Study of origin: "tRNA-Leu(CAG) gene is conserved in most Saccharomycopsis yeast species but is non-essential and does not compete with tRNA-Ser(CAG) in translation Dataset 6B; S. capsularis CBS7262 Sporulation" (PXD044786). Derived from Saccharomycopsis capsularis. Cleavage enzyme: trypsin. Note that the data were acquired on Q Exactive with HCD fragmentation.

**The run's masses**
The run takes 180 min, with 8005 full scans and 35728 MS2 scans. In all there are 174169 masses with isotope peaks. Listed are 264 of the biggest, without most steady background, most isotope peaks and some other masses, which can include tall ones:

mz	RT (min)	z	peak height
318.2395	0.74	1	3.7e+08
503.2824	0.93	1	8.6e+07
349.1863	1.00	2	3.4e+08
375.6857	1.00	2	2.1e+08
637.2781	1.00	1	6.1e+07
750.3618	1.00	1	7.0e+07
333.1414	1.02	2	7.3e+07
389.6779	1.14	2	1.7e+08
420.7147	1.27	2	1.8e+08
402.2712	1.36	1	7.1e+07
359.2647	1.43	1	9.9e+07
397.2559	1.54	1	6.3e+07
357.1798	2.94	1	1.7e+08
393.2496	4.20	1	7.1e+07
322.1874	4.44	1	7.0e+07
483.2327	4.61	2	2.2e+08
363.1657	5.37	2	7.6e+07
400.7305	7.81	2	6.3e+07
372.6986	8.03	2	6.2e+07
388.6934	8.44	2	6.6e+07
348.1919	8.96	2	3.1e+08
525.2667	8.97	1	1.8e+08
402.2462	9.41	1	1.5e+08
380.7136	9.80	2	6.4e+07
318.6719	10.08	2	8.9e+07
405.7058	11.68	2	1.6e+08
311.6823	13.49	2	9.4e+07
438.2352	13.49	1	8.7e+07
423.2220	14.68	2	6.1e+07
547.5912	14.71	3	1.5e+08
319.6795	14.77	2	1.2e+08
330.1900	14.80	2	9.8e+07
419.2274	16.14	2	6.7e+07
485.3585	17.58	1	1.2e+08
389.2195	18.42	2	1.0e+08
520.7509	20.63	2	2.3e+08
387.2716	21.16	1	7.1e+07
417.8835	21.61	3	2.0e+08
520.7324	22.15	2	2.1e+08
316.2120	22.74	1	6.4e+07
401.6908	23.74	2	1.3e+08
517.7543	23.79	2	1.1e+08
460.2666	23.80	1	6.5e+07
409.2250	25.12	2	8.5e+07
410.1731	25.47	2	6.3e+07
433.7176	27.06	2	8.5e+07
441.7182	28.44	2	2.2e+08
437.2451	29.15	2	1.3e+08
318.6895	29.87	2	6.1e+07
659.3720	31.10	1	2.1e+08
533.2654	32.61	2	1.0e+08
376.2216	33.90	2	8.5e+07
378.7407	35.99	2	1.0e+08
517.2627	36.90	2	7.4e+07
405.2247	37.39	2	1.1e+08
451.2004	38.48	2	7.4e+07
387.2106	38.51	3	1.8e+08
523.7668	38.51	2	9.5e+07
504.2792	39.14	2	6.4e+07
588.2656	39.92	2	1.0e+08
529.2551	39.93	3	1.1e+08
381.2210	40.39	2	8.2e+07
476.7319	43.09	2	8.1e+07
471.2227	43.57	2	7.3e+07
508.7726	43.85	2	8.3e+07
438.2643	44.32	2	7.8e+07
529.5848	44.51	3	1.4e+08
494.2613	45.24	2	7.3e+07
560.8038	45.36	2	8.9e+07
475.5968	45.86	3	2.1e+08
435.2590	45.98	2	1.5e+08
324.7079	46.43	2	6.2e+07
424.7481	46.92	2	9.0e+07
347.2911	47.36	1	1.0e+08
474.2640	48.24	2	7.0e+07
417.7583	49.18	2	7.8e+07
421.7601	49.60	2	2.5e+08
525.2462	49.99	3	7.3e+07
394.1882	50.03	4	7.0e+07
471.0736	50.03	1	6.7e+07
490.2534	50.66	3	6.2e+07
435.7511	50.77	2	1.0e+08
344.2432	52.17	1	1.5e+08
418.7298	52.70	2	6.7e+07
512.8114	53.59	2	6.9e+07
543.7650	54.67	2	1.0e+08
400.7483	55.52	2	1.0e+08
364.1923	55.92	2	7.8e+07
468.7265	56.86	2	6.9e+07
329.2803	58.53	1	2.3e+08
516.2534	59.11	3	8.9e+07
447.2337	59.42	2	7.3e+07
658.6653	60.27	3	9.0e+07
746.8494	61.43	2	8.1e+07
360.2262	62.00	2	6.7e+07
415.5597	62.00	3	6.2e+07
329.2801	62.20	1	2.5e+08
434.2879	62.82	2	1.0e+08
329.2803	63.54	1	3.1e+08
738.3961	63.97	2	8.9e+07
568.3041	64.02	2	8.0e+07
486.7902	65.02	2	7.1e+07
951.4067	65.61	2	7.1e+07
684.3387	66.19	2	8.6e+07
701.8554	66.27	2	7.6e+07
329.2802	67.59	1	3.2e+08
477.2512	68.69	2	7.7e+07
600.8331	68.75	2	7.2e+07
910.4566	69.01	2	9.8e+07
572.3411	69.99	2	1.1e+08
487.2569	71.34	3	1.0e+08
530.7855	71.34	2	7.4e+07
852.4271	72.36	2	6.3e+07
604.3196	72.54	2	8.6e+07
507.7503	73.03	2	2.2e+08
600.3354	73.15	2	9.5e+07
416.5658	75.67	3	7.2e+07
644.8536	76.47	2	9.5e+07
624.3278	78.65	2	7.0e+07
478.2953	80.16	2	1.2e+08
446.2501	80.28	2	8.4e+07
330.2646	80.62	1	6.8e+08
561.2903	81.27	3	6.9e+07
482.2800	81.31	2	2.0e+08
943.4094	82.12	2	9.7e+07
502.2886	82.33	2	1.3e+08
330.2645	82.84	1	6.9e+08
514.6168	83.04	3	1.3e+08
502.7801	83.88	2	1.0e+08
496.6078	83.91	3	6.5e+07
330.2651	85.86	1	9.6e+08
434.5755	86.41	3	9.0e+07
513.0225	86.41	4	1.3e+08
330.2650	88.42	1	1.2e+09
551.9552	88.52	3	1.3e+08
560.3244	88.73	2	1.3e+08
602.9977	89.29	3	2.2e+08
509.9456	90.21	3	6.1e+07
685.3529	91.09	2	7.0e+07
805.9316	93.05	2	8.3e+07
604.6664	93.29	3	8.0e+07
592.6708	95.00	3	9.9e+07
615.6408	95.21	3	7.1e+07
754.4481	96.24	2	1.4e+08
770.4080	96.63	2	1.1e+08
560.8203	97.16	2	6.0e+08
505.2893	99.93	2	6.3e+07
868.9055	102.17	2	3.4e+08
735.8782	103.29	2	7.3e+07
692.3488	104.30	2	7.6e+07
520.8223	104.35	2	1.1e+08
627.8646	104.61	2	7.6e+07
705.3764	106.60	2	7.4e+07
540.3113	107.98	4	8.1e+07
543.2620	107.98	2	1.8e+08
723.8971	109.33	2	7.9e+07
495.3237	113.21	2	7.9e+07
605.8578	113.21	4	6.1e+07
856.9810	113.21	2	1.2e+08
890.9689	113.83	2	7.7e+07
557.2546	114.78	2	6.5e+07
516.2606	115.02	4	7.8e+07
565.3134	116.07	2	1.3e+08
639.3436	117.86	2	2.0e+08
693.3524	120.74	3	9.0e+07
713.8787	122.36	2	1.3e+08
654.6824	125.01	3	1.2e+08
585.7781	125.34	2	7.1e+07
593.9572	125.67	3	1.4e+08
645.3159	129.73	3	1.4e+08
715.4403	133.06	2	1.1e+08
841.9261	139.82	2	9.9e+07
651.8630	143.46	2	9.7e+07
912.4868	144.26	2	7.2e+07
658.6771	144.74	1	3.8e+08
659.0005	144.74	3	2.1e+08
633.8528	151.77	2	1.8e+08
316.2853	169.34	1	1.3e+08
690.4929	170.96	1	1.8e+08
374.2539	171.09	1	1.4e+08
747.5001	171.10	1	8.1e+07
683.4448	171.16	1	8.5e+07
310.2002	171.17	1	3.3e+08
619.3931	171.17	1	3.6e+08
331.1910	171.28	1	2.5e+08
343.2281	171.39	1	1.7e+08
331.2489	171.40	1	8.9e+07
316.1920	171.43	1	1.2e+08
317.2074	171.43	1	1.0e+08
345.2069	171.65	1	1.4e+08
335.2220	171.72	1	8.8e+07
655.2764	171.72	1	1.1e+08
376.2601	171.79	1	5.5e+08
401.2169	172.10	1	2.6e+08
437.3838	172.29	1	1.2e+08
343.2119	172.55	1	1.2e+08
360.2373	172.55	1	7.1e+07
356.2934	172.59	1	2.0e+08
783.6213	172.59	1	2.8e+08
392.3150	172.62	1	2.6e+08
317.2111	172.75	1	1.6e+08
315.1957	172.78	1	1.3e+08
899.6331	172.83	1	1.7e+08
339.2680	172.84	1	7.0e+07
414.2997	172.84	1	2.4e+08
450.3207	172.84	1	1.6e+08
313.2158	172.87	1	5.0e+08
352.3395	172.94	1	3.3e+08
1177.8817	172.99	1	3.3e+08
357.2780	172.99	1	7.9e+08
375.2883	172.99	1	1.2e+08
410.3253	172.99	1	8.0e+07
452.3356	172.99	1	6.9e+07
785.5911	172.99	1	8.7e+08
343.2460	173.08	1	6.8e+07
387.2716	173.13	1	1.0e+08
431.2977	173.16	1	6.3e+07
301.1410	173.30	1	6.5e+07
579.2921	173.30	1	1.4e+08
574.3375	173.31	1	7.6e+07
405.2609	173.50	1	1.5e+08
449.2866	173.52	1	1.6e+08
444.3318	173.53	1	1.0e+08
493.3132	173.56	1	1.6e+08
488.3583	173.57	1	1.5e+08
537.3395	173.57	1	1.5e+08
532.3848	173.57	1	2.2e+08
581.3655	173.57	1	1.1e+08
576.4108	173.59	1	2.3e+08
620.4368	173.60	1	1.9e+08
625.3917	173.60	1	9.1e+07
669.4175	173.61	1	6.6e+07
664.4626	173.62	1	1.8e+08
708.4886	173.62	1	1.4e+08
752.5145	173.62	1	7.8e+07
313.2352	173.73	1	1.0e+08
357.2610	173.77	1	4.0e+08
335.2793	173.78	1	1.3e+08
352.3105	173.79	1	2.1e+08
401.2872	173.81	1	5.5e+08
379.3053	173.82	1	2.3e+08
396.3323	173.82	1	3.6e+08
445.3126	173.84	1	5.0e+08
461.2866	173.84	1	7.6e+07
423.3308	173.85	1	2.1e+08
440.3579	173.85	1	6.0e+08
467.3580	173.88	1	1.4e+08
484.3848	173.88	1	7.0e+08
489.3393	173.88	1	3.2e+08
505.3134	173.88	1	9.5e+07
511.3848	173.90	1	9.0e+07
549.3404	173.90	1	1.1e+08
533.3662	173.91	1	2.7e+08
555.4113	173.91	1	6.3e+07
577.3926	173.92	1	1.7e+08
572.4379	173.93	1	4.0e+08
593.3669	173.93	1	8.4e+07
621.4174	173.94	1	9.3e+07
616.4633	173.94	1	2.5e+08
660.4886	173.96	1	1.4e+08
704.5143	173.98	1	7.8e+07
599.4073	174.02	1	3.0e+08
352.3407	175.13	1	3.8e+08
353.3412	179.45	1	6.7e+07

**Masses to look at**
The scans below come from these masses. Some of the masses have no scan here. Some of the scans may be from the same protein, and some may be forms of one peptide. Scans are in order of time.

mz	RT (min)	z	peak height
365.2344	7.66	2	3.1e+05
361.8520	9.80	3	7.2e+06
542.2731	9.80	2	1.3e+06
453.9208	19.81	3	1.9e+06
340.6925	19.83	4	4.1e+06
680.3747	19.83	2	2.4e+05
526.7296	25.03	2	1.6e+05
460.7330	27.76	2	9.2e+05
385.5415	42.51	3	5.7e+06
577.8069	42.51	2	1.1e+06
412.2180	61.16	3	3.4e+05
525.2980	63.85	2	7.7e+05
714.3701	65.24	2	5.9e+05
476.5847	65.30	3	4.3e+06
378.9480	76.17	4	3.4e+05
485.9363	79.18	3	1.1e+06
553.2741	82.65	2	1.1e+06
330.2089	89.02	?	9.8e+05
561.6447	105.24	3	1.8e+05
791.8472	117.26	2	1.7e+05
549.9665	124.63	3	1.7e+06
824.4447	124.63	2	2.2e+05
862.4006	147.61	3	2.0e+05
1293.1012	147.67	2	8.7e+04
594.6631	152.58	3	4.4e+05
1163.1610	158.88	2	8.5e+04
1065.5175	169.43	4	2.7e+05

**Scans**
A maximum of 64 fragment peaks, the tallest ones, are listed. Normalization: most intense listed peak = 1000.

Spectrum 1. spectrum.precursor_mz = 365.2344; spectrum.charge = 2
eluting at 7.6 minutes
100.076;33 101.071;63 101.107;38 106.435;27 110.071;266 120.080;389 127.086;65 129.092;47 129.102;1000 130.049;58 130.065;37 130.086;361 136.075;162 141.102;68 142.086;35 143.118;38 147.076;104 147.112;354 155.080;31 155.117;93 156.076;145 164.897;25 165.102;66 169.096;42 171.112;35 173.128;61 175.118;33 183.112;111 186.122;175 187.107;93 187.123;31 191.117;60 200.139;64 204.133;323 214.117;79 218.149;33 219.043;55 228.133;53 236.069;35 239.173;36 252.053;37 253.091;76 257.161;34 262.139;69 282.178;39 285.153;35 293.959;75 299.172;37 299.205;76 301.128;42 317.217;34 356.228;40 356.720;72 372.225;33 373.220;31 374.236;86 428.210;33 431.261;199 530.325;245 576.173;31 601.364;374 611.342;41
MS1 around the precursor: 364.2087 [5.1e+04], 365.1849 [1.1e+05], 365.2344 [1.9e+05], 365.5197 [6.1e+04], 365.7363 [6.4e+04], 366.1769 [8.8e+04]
Ion assignments:
147.11,y1
204.13,y2
317.22,y3
374.24,y4
431.26,y5
530.33,y6
601.36,y7
200.14,b2
299.21,b3
356.23,b4
129.10,y1-H2O
130.09,y1-NH3
186.12,y2-H2O
187.11,y2-NH3
183.11,b2-NH3
282.18,b3-NH3
101.11,a1
356.72,p-NH3^2
214.12,int(VGG)
228.13,int(AVG)
285.15,int(AVGG)
Assignment: KAVGGLGK
Match probability: 0.99
From: Dermcidin (DCD, P81605, Homo sapiens), a common contaminant

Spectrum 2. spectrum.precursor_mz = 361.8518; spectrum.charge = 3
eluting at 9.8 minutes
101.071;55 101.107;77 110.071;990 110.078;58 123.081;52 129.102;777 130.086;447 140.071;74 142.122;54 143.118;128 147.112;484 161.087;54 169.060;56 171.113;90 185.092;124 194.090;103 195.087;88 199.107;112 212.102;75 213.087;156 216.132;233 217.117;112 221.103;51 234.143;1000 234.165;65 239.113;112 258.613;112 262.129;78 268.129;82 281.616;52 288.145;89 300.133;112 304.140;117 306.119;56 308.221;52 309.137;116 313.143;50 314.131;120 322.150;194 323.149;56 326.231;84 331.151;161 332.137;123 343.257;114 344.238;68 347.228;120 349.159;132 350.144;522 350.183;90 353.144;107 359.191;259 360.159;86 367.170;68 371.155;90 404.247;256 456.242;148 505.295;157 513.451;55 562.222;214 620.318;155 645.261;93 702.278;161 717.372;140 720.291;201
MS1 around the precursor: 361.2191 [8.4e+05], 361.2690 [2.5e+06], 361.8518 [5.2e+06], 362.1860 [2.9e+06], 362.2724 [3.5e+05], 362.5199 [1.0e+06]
Ion assignments:
147.11,y1
234.14,y2
347.23,y3
404.25,y4
505.30,y5
620.32,y6
717.37,y7
359.19,y7^2
367.17,b3
129.10,y1-H2O
130.09,y1-NH3
216.13,y2-H2O
217.12,y2-NH3
350.18,y7-H2O^2
212.10,b2-H2O
213.09,b2-NH3
349.16,b3-H2O
350.14,b3-NH3
562.22,b5-NH3
281.62,b5-NH3^2
332.14,b6-NH3^2
720.29,b7-NH3
360.16,b7-H2O^2
101.07,a1
143.12,int(GI-CO)
171.11,int(GI)
221.10,int(TH-H2O)
239.11,int(TH)
314.13,int(PDT)
371.16,int(PDTG)
101.11,Imm-K
110.07,Imm-H
Assignment: QTHPDTGISK
Match probability: 0.99
From: Histone H2B (DASC09_058670, A0AAV5QUR4, Saccharomycopsis crataegensis)

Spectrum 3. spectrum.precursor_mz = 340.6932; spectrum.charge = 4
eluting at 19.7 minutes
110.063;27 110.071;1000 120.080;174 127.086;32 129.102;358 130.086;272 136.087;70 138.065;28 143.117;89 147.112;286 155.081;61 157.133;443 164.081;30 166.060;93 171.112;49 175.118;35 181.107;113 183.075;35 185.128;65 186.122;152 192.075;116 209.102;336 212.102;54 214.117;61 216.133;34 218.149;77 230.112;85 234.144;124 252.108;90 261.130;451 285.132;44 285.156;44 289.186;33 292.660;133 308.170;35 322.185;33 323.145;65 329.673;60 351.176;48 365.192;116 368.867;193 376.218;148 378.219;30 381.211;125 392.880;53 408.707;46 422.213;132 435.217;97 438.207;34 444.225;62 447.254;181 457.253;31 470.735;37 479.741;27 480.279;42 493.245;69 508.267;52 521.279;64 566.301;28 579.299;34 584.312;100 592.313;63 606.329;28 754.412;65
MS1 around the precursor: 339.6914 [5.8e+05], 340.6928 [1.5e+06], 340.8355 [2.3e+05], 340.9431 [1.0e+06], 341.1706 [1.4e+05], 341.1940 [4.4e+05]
Ion assignments:
147.11,y1
218.15,y2
289.19,y3
376.22,y4
447.25,y5
584.31,y6
292.66,y6^2
754.41,y8
368.87,y11^3
185.13,b2
606.33,b6
457.25,b9^2
129.10,y1-H2O
130.09,y1-NH3
566.30,y6-H2O
157.13,a2
143.12,int(VA-CO)
171.11,int(VA)
181.11,int(AH-CO)
186.12,int(NV-CO)
209.10,int(AH)
212.10,int(ASA-H2O)
214.12,int(NV)
230.11,int(ASA)
252.11,int(HN)
285.16,int(NVA)
308.17,int(AVH)
322.19,int(LAH)
323.15,int(AHN)
351.18,int(HNV)
422.21,int(AHNV)
110.07,Imm-H
Assignment: ALAHNVAVHASAAK
Match probability: 0.99
From: a variant or close relative of Catalase (DASC09_003310, A0AAV5QE31, Saccharomycopsis crataegensis)

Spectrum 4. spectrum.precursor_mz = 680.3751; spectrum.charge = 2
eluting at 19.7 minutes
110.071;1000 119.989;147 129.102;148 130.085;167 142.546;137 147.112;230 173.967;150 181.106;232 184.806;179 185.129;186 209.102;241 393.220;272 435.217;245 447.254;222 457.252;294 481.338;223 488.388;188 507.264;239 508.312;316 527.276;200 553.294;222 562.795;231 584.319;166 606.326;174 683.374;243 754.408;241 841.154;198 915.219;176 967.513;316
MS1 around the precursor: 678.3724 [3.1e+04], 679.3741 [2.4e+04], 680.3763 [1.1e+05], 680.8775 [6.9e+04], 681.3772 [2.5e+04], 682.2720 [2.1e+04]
The same neutral mass as scan 3, at another charge and at about the same time. Shared peaks include that scan's b2, b6, b9^2, y1, y5, y6 and y8.
Ion assignments:
147.11,y1
447.25,y5
584.32,y6
683.37,y7
754.41,y8
967.51,y10
185.13,b2
393.22,b4
507.26,b5
606.33,b6
457.25,b9^2
129.10,y1-H2O
130.09,y1-NH3
527.28,b11-H2O^2
562.80,b12-H2O^2
181.11,int(AH-CO)
209.10,int(AH)
110.07,Imm-H
Assignment: ALAHNVAVHASAAK
Match probability: 0.99
From: a variant or close relative of Catalase (DASC09_003310, A0AAV5QE31, Saccharomycopsis crataegensis)

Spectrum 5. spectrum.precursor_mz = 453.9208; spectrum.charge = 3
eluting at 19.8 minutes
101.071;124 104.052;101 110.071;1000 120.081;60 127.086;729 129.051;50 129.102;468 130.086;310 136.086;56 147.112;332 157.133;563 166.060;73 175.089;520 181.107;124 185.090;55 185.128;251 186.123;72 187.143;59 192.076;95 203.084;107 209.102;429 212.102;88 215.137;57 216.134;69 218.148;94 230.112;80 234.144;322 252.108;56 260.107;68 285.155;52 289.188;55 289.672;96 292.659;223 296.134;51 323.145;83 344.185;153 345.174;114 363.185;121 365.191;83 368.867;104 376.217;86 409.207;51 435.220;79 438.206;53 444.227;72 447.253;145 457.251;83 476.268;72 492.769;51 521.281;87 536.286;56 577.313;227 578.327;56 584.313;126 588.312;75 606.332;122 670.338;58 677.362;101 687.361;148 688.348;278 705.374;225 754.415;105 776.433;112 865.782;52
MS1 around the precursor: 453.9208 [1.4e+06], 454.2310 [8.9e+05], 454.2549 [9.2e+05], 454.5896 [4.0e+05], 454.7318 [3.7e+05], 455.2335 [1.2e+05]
The same neutral mass as scan 3, at another charge and at about the same time. Shared peaks include scan 3's y2, y3, y4, y5, y6, y6^2, y8 and y11^3.
Ion assignments:
147.11,y1
218.15,y2
289.19,y3
376.22,y4
447.25,y5
584.31,y6
292.66,y6^2
754.42,y8
368.87,y11^3
588.31,y12^2
185.13,b2
606.33,b6
677.36,b7
776.43,b8
457.25,b9^2
492.77,b10^2
536.29,b11^2
129.10,y1-H2O
130.09,y1-NH3
157.13,a2
212.10,int(ASA-H2O)
230.11,int(ASA)
285.16,int(NVA)
296.13,int(HAS)
323.15,int(AHN)
110.07,Imm-H
Assignment: ALAHNVAVHASAAK
Match probability: 0.99
From: a variant or close relative of Catalase (DASC09_003310, A0AAV5QE31, Saccharomycopsis crataegensis)

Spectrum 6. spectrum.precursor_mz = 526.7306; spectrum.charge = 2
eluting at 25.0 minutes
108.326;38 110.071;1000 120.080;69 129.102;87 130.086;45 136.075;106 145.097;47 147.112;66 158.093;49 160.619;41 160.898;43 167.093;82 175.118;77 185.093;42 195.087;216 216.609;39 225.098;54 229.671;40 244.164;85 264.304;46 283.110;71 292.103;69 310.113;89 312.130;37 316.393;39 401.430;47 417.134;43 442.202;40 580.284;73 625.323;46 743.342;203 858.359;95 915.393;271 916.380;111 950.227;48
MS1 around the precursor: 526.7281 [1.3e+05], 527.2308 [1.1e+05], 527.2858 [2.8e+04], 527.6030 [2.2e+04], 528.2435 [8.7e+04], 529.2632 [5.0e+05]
Ion assignments:
175.12,y1
580.28,y5
743.34,y6
858.36,y7
915.39,y8
195.09,b2
310.11,b3
158.09,y1-NH3
292.10,b3-H2O
167.09,a2
110.07,Imm-H
120.08,Imm-F
136.08,Imm-Y
Assignment: HGDYSFNGR
Match probability: 0.99
From: Succinate dehydrogenase assembly factor 4, mitochondrial (DASC09_054530, A0AAV5QVI5, Saccharomycopsis crataegensis)

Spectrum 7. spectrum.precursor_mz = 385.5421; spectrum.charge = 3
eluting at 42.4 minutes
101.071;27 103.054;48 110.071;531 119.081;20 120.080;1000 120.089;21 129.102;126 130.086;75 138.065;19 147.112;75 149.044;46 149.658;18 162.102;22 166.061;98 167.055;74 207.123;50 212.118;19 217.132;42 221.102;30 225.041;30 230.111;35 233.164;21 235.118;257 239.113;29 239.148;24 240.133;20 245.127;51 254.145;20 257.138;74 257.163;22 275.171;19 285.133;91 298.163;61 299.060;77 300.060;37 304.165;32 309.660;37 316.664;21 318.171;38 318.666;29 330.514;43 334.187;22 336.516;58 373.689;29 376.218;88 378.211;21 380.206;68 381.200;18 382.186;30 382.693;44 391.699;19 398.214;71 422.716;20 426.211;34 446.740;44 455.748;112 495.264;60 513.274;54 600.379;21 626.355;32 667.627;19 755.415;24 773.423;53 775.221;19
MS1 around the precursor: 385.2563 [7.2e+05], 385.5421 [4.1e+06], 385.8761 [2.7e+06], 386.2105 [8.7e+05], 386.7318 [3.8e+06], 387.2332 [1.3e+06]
Ion assignments:
147.11,y1
275.17,y2
376.22,y3
513.27,y4
257.14,y4^2
626.36,y5
773.42,y6
455.75,y7^2
304.17,y7^3
336.52,y8^3
245.13,b2
382.19,b3
129.10,y1-H2O
130.09,y1-NH3
495.26,y4-H2O
755.42,y6-H2O
378.21,y6-H2O^2
446.74,y7-H2O^2
381.20,b6-H2O^2
217.13,a2
207.12,int(PH-CO)
221.10,int(HT-H2O)
230.11,int(TQ)
235.12,int(PH)
239.11,int(HT)
285.13,int(HF)
398.21,int(HFI)
101.07,Imm-Q
110.07,Imm-H
120.08,Imm-F
Assignment: FPHFIHTQK
Match probability: 0.99
From: Catalase (DASC09_003310, A0AAV5QE31, Saccharomycopsis crataegensis)

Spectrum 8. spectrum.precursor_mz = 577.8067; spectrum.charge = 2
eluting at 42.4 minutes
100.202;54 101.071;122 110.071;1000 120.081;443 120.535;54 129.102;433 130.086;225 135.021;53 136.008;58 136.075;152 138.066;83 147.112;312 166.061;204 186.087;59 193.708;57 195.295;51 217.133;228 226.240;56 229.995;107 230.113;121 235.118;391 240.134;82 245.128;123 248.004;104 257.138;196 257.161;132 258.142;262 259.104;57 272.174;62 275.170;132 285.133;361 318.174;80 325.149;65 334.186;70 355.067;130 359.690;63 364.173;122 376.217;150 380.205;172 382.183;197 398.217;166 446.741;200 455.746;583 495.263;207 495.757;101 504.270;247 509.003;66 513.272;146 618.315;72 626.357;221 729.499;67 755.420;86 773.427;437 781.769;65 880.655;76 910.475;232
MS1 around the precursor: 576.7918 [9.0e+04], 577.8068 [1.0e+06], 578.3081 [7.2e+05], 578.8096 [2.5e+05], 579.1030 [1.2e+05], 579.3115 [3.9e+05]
Same neutral mass as scan 7, in a different charge state and at about the same time. Recurring here: scan 7's y1, y2, y3, y4, y4^2, y5, y6 and y7^2.
Ion assignments:
147.11,y1
275.17,y2
376.22,y3
513.27,y4
257.14,y4^2
626.36,y5
773.43,y6
910.48,y7
455.75,y7^2
504.27,y8^2
245.13,b2
382.18,b3
129.10,y1-H2O
130.09,y1-NH3
257.16,y2-H2O
258.14,y2-NH3
495.26,y4-H2O
755.42,y6-H2O
446.74,y7-H2O^2
364.17,b3-H2O
495.76,b8-H2O^2
217.13,a2
230.11,int(TQ)
235.12,int(PH)
285.13,int(HF)
398.22,int(HFI)
101.07,Imm-Q
110.07,Imm-H
120.08,Imm-F
Assignment: FPHFIHTQK
Match probability: 0.99
From: Catalase (DASC09_003310, A0AAV5QE31, Saccharomycopsis crataegensis)

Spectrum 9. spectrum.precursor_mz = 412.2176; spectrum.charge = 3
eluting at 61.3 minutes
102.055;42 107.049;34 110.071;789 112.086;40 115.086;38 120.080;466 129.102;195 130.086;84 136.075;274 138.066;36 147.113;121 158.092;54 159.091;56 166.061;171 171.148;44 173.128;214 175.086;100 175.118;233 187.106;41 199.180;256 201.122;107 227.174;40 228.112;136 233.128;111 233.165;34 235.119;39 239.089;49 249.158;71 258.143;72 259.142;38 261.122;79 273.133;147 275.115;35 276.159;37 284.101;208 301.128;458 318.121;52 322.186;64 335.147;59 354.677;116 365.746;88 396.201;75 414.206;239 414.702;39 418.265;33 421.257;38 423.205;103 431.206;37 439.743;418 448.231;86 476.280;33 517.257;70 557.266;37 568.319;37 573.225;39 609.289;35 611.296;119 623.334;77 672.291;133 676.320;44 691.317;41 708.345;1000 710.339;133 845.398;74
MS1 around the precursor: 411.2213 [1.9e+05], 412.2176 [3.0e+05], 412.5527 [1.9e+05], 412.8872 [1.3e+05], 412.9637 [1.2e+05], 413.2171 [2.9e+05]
Ion assignments:
175.12,y1
335.15,y2
448.23,y3
611.30,y4
708.35,y5
354.68,y5^2
845.40,y6
423.21,y6^2
227.17,b2
158.09,y1-NH3
318.12,y2-NH3
431.21,y3-NH3
691.32,y5-NH3
199.18,a2
233.13,int(PY-CO)
235.12,int(HP)
261.12,int(PY)
273.13,int(YH-CO)
301.13,int(YH)
110.07,Imm-H
112.09,Imm-R-NH3
136.08,Imm-Y
Assignment: LLYHPYIC(cam)R
Match probability: 0.99
From: non-specific serine/threonine protein kinase (DASC09_007190, A0AAV5QFE8, Saccharomycopsis crataegensis)

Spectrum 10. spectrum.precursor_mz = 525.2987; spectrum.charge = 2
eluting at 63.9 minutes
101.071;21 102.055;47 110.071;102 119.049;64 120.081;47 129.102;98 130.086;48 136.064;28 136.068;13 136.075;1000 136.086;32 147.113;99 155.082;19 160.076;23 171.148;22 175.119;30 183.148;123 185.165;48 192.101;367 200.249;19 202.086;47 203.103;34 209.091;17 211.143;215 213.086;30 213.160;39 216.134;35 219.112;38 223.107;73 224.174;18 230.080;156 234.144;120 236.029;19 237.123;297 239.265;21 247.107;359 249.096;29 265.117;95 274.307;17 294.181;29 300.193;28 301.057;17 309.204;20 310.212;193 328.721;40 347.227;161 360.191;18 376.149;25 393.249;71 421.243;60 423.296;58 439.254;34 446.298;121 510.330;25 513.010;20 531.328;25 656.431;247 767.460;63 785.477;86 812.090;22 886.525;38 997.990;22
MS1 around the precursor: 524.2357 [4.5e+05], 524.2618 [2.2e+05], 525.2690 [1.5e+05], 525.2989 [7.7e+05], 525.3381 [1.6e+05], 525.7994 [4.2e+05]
Ion assignments:
147.11,y1
234.14,y2
347.23,y3
446.30,y4
656.43,y6
328.72,y6^2
785.48,y7
886.53,y8
265.12,b2
129.10,y1-H2O
130.09,y1-NH3
216.13,y2-H2O
767.46,y7-H2O
247.11,b2-H2O
376.15,b3-H2O
237.12,a2
183.15,int(PI-CO)
185.17,int(IV-CO)
211.14,int(PI)
213.16,int(IV)
300.19,int(VLS)
310.21,int(PIV)
423.30,int(PIVL)
439.25,int(EPIV)
510.33,int(PIVLS)
102.06,Imm-E
136.08,Imm-Y
Assignment: YTEPIVLSK
Match probability: 0.99
From: Syp1 protein (DASC09_025330, A0AAV5QK43, Saccharomycopsis crataegensis)

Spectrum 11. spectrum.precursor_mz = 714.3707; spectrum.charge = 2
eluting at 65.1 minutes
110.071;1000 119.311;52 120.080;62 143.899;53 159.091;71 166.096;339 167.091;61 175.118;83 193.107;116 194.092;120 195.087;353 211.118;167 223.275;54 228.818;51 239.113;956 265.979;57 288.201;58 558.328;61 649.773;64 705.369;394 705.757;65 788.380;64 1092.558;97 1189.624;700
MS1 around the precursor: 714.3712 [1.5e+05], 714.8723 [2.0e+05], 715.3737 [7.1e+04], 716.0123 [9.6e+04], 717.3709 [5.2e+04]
Ion assignments:
175.12,y1
288.20,y2
1092.56,y9
1189.62,y10
239.11,b2
211.12,a2
705.37,p-H2O^2
110.07,Imm-H
120.08,Imm-F
Assignment: HTPTSFNIQNIR
Match probability: 0.90
From: Nitroreductase (DASC09_026440, A0AAV5QKS9, Saccharomycopsis crataegensis)

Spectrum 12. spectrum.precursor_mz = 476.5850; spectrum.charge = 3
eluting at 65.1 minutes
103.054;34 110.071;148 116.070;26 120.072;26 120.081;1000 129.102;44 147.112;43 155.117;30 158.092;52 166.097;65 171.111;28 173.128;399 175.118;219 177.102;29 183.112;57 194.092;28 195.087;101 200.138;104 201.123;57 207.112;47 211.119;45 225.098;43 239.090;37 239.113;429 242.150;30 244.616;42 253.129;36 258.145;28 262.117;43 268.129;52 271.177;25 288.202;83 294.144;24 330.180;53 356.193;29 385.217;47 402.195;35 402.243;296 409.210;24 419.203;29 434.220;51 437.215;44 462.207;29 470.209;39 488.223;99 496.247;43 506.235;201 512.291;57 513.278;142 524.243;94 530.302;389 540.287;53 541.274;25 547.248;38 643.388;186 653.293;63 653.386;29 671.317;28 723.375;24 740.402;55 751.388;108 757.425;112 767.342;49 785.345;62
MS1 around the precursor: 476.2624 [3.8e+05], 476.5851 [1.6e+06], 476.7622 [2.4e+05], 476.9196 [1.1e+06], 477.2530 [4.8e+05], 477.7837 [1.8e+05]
The same neutral mass as scan 11, in a different charge state and at about the same time. Recurring here: scan 11's b2, y1 and y2.
Ion assignments:
175.12,y1
288.20,y2
402.24,y3
530.30,y4
643.39,y5
757.43,y6
239.11,b2
437.22,b4
524.24,b5
671.32,b6
785.35,b7
158.09,y1-NH3
271.18,y2-NH3
385.22,y3-NH3
512.29,y4-H2O
513.28,y4-NH3
740.40,y6-NH3
419.20,b4-H2O
506.24,b5-H2O
653.29,b6-H2O
767.34,b7-H2O
211.12,a2
496.25,a5
242.15,int(IQ)
262.12,int(FN)
356.19,int(NIQ)
547.25,int(PTSFN)
110.07,Imm-H
120.08,Imm-F
Assignment: HTPTSFNIQNIR
Match probability: 0.99
From: Nitroreductase (DASC09_026440, A0AAV5QKS9, Saccharomycopsis crataegensis)

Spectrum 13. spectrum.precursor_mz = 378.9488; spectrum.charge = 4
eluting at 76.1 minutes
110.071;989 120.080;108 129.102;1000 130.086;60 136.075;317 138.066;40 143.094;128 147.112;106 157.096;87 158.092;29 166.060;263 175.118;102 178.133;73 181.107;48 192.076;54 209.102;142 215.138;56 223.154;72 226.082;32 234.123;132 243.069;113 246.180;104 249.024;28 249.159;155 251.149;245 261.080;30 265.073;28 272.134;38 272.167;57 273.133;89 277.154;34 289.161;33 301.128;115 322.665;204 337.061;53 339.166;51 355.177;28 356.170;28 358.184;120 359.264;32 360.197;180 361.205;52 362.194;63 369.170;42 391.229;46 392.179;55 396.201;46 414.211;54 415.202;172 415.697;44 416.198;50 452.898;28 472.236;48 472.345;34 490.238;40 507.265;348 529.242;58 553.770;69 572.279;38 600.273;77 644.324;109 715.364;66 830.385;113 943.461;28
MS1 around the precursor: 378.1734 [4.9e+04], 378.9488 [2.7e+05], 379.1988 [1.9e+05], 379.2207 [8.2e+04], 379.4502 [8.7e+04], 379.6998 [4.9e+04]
Ion assignments:
147.11,y1
507.27,y4
644.32,y5
322.67,y5^2
715.36,y6
358.18,y6^2
830.39,y7
415.70,y7^2
943.46,y8
472.24,y8^2
553.77,y9^2
415.20,y10^3
452.90,y11^3
157.10,b2
130.09,y1-NH3
490.24,y4-NH3
129.10,a2
181.11,int(AH-CO)
209.10,int(AH)
223.15,int(IH-CO)
249.16,int(YL-CO)
251.15,int(IH)
273.13,int(HY-CO)
277.15,int(YL)
301.13,int(HY)
529.24,int(HYLD)
110.07,Imm-H
136.08,Imm-Y
Assignment: GVIHYLDAHM(ox)VNK
Match probability: 0.90
From: Amine oxidase (DASC09_035260, A0AAV5QNJ5, Saccharomycopsis crataegensis)

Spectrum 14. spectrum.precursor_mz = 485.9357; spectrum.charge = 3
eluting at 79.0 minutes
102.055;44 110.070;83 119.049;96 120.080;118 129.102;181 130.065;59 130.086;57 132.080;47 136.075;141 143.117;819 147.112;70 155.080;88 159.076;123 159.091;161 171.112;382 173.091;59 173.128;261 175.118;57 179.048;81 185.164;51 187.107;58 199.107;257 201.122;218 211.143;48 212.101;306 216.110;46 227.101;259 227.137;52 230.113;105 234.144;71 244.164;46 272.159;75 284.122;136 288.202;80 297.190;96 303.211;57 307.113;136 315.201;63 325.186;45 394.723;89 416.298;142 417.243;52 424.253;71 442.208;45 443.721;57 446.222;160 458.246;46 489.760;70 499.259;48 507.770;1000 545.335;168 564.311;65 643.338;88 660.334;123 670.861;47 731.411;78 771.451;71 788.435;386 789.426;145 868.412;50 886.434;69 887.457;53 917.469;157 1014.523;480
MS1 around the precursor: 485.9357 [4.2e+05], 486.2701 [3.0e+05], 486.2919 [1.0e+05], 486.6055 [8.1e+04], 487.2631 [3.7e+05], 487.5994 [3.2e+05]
Ion assignments:
147.11,y1
303.21,y2
416.30,y3
545.34,y4
731.41,y5
788.44,y6
394.72,y6^2
917.47,y7
1014.52,y8
507.77,y8^2
564.31,y9^2
643.34,y11^2
171.11,b2
272.16,b3
129.10,y1-H2O
130.09,y1-NH3
499.26,y8-NH3^2
424.25,b5-H2O
143.12,a2
244.16,a3
155.08,int(AT-H2O)
159.08,int(TG)
173.09,int(AT)
199.11,int(PE-CO)
211.14,int(LP)
212.10,int(ATG-H2O)
227.10,int(PE)
230.11,int(ATG)
284.12,int(PEG)
102.06,Imm-E
159.09,Imm-W
Assignment: VATGLPEGWEIRK
Match probability: 0.99
From: Peptidyl-prolyl cis-trans isomerase (DASC09_049230, A0AAV5QS01, Saccharomycopsis crataegensis)

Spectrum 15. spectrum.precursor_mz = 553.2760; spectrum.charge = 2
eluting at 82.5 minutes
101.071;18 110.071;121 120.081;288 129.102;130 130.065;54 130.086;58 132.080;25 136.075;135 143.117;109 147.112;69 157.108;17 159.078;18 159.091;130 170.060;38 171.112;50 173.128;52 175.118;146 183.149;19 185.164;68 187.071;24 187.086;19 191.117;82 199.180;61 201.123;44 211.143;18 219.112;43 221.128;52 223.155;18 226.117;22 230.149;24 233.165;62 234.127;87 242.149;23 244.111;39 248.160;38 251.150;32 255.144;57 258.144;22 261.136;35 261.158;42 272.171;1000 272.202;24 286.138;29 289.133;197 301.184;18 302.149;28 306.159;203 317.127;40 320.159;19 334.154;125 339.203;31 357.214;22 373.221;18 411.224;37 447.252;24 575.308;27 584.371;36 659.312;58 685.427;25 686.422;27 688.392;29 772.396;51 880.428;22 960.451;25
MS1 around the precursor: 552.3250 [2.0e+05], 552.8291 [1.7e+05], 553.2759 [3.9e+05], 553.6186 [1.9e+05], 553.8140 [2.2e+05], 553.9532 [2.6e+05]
Ion assignments:
175.12,y1
272.17,y2
659.31,y7
772.40,y8
334.15,b2
157.11,y1-H2O
255.14,y2-NH3
306.16,a2
173.13,int(IS-CO)
201.12,int(IS)
233.17,int(FI-CO)
258.14,int(ISG)
261.16,int(FI)
120.08,Imm-F
159.09,Imm-W
Assignment: WFISGAGDPR
Match probability: 0.90
From: Acyl-CoA dehydrogenase (DASC09_033330, A0AAV5QMK2, Saccharomycopsis crataegensis)

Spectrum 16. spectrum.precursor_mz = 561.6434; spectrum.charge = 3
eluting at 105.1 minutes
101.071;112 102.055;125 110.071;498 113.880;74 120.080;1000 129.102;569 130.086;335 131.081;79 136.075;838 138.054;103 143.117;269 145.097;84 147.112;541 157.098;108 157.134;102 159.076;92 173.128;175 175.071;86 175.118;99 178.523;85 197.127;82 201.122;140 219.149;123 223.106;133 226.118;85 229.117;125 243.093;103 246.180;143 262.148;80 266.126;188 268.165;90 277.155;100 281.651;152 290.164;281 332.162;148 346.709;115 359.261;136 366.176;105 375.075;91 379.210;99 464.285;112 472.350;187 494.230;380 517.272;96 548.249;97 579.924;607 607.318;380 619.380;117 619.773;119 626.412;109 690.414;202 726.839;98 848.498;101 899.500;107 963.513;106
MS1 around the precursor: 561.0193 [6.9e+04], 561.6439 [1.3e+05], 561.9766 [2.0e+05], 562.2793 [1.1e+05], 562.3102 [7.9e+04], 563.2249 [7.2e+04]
Ion assignments:
147.11,y1
246.18,y2
359.26,y3
472.35,y4
619.38,y5
690.41,y6
848.50,y8
963.51,y9
229.12,b2
366.18,b3
494.23,b4
607.32,b5
129.10,y1-H2O
130.09,y1-NH3
201.12,a2
332.16,int(AM(ox)I)
379.21,int(HQL)
101.07,Imm-Q
102.06,Imm-E
110.07,Imm-H
Assignment: VEHQLIDSAAM(ox)ILVK
Match probability: 0.99
From: 3-isopropylmalate dehydrogenase (DASC09_000230, A0AAV5QES7, Saccharomycopsis crataegensis)

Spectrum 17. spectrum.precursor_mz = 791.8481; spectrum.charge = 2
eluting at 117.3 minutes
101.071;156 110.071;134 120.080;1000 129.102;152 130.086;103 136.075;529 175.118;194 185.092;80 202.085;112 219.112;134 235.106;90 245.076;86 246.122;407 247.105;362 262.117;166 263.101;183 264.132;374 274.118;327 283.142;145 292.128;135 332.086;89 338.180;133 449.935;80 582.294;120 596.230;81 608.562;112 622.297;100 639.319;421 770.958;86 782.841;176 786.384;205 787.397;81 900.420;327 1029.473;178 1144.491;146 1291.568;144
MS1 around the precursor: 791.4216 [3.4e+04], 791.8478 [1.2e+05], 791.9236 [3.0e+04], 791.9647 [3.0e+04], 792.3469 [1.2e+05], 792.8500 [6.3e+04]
Ion assignments:
175.12,y1
338.18,y2
582.29,y4
639.32,y5
786.38,y6
900.42,y7
1029.47,y8
1144.49,y9
1291.57,y10
292.13,b2
622.30,y5-NH3
274.12,b2-H2O
101.07,a1
264.13,a2
782.84,p-H2O^2
235.11,int(FD-CO)
245.08,int(DE)
262.12,int(NF)
263.10,int(FD)
120.08,Imm-F
136.08,Imm-Y
Assignment: QYFDENFGPFYR
Match probability: 0.99
From: Sphingolipid transporter (DASC09_022450, A0AAV5QK93, Saccharomycopsis crataegensis)

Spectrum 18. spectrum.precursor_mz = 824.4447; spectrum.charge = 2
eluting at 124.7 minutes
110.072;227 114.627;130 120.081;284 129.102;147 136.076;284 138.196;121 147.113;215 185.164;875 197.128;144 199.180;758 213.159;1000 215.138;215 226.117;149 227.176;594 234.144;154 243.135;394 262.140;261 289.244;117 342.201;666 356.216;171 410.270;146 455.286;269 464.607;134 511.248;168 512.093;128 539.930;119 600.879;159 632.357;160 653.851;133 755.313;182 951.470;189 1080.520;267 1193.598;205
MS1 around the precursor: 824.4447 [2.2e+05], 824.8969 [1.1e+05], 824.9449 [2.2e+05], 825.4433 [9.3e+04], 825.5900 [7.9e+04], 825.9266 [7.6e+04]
Ion assignments:
147.11,y1
262.14,y2
632.36,y5
951.47,y8
1080.52,y9
1193.60,y10
653.85,y11^2
213.16,b2
342.20,b3
455.29,b4
129.10,y1-H2O
185.16,a2
199.18,int(LL-CO)
215.14,int(IE-CO)
227.18,int(LL)
243.14,int(IE)
356.22,int(IEL)
120.08,Imm-F
Assignment: VIELLEGFDKIEDK
Match probability: 0.99
From: Acyl carrier protein (DASC09_052900, A0AAV5QTN9, Saccharomycopsis crataegensis)

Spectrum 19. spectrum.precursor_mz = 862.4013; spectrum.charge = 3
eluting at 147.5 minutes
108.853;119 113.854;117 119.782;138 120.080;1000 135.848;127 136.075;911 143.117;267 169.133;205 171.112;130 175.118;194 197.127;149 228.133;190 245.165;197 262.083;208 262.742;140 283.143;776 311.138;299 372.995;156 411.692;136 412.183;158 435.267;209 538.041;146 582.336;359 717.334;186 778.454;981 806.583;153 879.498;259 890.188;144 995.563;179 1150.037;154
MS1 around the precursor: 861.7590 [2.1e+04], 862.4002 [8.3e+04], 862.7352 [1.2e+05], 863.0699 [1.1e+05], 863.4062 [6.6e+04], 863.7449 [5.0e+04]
Ion assignments:
175.12,y1
435.27,y3
582.34,y4
778.45,y6
879.50,y7
311.14,b2
412.18,b3
283.14,a2
169.13,int(PV-CO)
197.13,int(PV)
262.08,int(M(ox)N)
120.08,Imm-F
136.08,Imm-Y
Assignment: FYTEEGNYDLVM(ox)NNTPVFFIR
Match probability: 0.90
From: Catalase (DASC09_003310, A0AAV5QE31, Saccharomycopsis crataegensis)

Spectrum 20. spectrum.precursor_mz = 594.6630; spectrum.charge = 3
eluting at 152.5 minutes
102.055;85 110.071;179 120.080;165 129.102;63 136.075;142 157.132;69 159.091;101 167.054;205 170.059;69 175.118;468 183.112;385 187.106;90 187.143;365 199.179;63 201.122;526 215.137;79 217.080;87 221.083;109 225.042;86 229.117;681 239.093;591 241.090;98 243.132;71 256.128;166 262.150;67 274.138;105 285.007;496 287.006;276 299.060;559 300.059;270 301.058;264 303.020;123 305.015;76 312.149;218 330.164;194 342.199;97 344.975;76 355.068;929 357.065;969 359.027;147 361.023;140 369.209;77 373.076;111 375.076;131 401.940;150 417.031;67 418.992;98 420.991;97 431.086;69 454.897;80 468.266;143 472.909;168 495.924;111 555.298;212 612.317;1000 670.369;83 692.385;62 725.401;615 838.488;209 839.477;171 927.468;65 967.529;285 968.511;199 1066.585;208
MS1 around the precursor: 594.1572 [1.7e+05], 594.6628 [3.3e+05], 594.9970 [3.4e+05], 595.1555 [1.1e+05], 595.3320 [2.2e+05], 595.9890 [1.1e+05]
Ion assignments:
175.12,y1
468.27,y4
555.30,y5
612.32,y6
725.40,y7
838.49,y8
967.53,y9
1066.59,y10
670.37,y13^2
229.12,b2
330.16,b3
312.15,b3-H2O
201.12,a2
256.13,int(SSV-H2O)
274.14,int(SSV)
342.20,int(VEI)
102.06,Imm-E
110.07,Imm-H
Assignment: LDTLSSVVEILGSGVHR
Match probability: 0.99
From: Sds23 protein (DASC09_028390, A0AAV5QLB4, Saccharomycopsis crataegensis)

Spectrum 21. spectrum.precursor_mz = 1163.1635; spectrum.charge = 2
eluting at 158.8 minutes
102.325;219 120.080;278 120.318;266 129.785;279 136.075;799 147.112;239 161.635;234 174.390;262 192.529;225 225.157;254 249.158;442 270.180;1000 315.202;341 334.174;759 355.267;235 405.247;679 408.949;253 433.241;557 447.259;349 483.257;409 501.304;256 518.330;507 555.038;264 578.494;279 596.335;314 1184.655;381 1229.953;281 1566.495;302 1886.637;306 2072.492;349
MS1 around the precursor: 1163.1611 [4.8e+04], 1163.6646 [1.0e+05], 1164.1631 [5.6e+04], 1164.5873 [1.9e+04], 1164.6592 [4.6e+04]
Ion assignments:
147.11,y1
315.20,y3
1184.66,y12
270.18,b3
433.24,b4
405.25,a4
334.17,int(GLY)
447.26,int(GLYI)
483.26,int(PGGTAV)
136.08,Imm-Y
Assignment: VGLYIPGGTAVLPSTALMLGVPAK
Match probability: 0.60
From: Histidine biosynthesis trifunctional protein (DASC09_061790, A0AAV5QXK7, Saccharomycopsis crataegensis), if the peptide is right

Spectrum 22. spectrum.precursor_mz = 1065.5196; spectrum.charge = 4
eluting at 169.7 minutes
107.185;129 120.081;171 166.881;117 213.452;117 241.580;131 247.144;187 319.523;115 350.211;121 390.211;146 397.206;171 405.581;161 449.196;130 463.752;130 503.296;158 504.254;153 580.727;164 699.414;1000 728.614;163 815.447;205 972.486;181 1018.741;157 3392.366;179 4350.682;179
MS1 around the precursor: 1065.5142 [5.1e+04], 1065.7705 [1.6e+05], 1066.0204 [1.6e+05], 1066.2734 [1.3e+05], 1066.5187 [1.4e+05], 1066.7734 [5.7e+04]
Ion assignments:
390.21,y3
503.30,y4
699.41,y6
350.21,y6^2
247.14,b2
972.49,y19-NH3^2
397.21,int(PGIE)
120.08,Imm-F
Assignment: FVLNENPQNYFAEVEQAAFSPSHTVPGIEASADPVLQSR
Match probability: 0.60
From: Catalase (DASC09_003310, A0AAV5QE31, Saccharomycopsis crataegensis), if the peptide is right

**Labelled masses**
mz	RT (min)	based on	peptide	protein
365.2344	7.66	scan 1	KAVGGLGK	DCD of Homo sapiens, a contaminant
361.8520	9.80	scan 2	QTHPDTGISK	Histone H2B (A0AAV5QUR4)
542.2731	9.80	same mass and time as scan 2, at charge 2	QTHPDTGISK	Histone H2B (A0AAV5QUR4)
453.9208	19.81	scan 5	ALAHNVAVHASAAK	a variant or close relative of Catalase (A0AAV5QE31)
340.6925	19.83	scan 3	ALAHNVAVHASAAK	a variant or close relative of Catalase (A0AAV5QE31)
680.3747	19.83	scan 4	ALAHNVAVHASAAK	a variant or close relative of Catalase (A0AAV5QE31)
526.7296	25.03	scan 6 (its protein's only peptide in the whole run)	HGDYSFNGR	Succinate dehydrogenase assembly factor 4, mitochondrial (A0AAV5QVI5) (rests on one peptide)
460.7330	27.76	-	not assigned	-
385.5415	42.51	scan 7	FPHFIHTQK	Catalase (A0AAV5QE31)
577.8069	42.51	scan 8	FPHFIHTQK	Catalase (A0AAV5QE31)
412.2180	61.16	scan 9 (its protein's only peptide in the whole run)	LLYHPYIC(cam)R	non-specific serine/threonine protein kinase (A0AAV5QFE8) (rests on one peptide)
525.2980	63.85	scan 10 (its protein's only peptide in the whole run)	YTEPIVLSK	Syp1 protein (A0AAV5QK43) (rests on one peptide)
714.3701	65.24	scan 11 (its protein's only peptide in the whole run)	HTPTSFNIQNIR	Nitroreductase (A0AAV5QKS9) (rests on one peptide)
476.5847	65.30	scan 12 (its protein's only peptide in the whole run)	HTPTSFNIQNIR	Nitroreductase (A0AAV5QKS9) (rests on one peptide)
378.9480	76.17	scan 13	GVIHYLDAHM(ox)VNK	Amine oxidase (A0AAV5QNJ5)
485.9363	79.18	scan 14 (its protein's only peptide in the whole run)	VATGLPEGWEIRK	Peptidyl-prolyl cis-trans isomerase (A0AAV5QS01) (rests on one peptide)
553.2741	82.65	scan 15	WFISGAGDPR	Acyl-CoA dehydrogenase (A0AAV5QMK2)
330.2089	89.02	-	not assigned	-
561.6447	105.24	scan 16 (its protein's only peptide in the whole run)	VEHQLIDSAAM(ox)ILVK	3-isopropylmalate dehydrogenase (A0AAV5QES7) (rests on one peptide)
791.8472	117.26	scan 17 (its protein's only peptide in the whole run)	QYFDENFGPFYR	Sphingolipid transporter (A0AAV5QK93) (rests on one peptide)
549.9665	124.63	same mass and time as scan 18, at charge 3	VIELLEGFDKIEDK	Acyl carrier protein (A0AAV5QTN9)
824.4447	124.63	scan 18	VIELLEGFDKIEDK	Acyl carrier protein (A0AAV5QTN9)
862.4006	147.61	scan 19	FYTEEGNYDLVM(ox)NNTPVFFIR	Catalase (A0AAV5QE31)
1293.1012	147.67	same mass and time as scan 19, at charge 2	FYTEEGNYDLVM(ox)NNTPVFFIR	Catalase (A0AAV5QE31)
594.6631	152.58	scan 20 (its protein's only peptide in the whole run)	LDTLSSVVEILGSGVHR	Sds23 protein (A0AAV5QLB4) (rests on one peptide)
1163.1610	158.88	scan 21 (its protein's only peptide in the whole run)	VGLYIPGGTAVLPSTALMLGVPAK (uncertain)	Histidine biosynthesis trifunctional protein (A0AAV5QXK7), if the peptide is right (rests on one peptide)
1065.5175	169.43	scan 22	FVLNENPQNYFAEVEQAAFSPSHTVPGIEASADPVLQSR (uncertain)	Catalase (A0AAV5QE31), if the peptide is right

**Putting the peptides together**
- Scans 3, 4, 5, 7, 8 and 19: 3 peptides of Catalase (DASC09_003310, A0AAV5QE31, Saccharomycopsis crataegensis) or of its close relatives. Scan 22 may belong here too.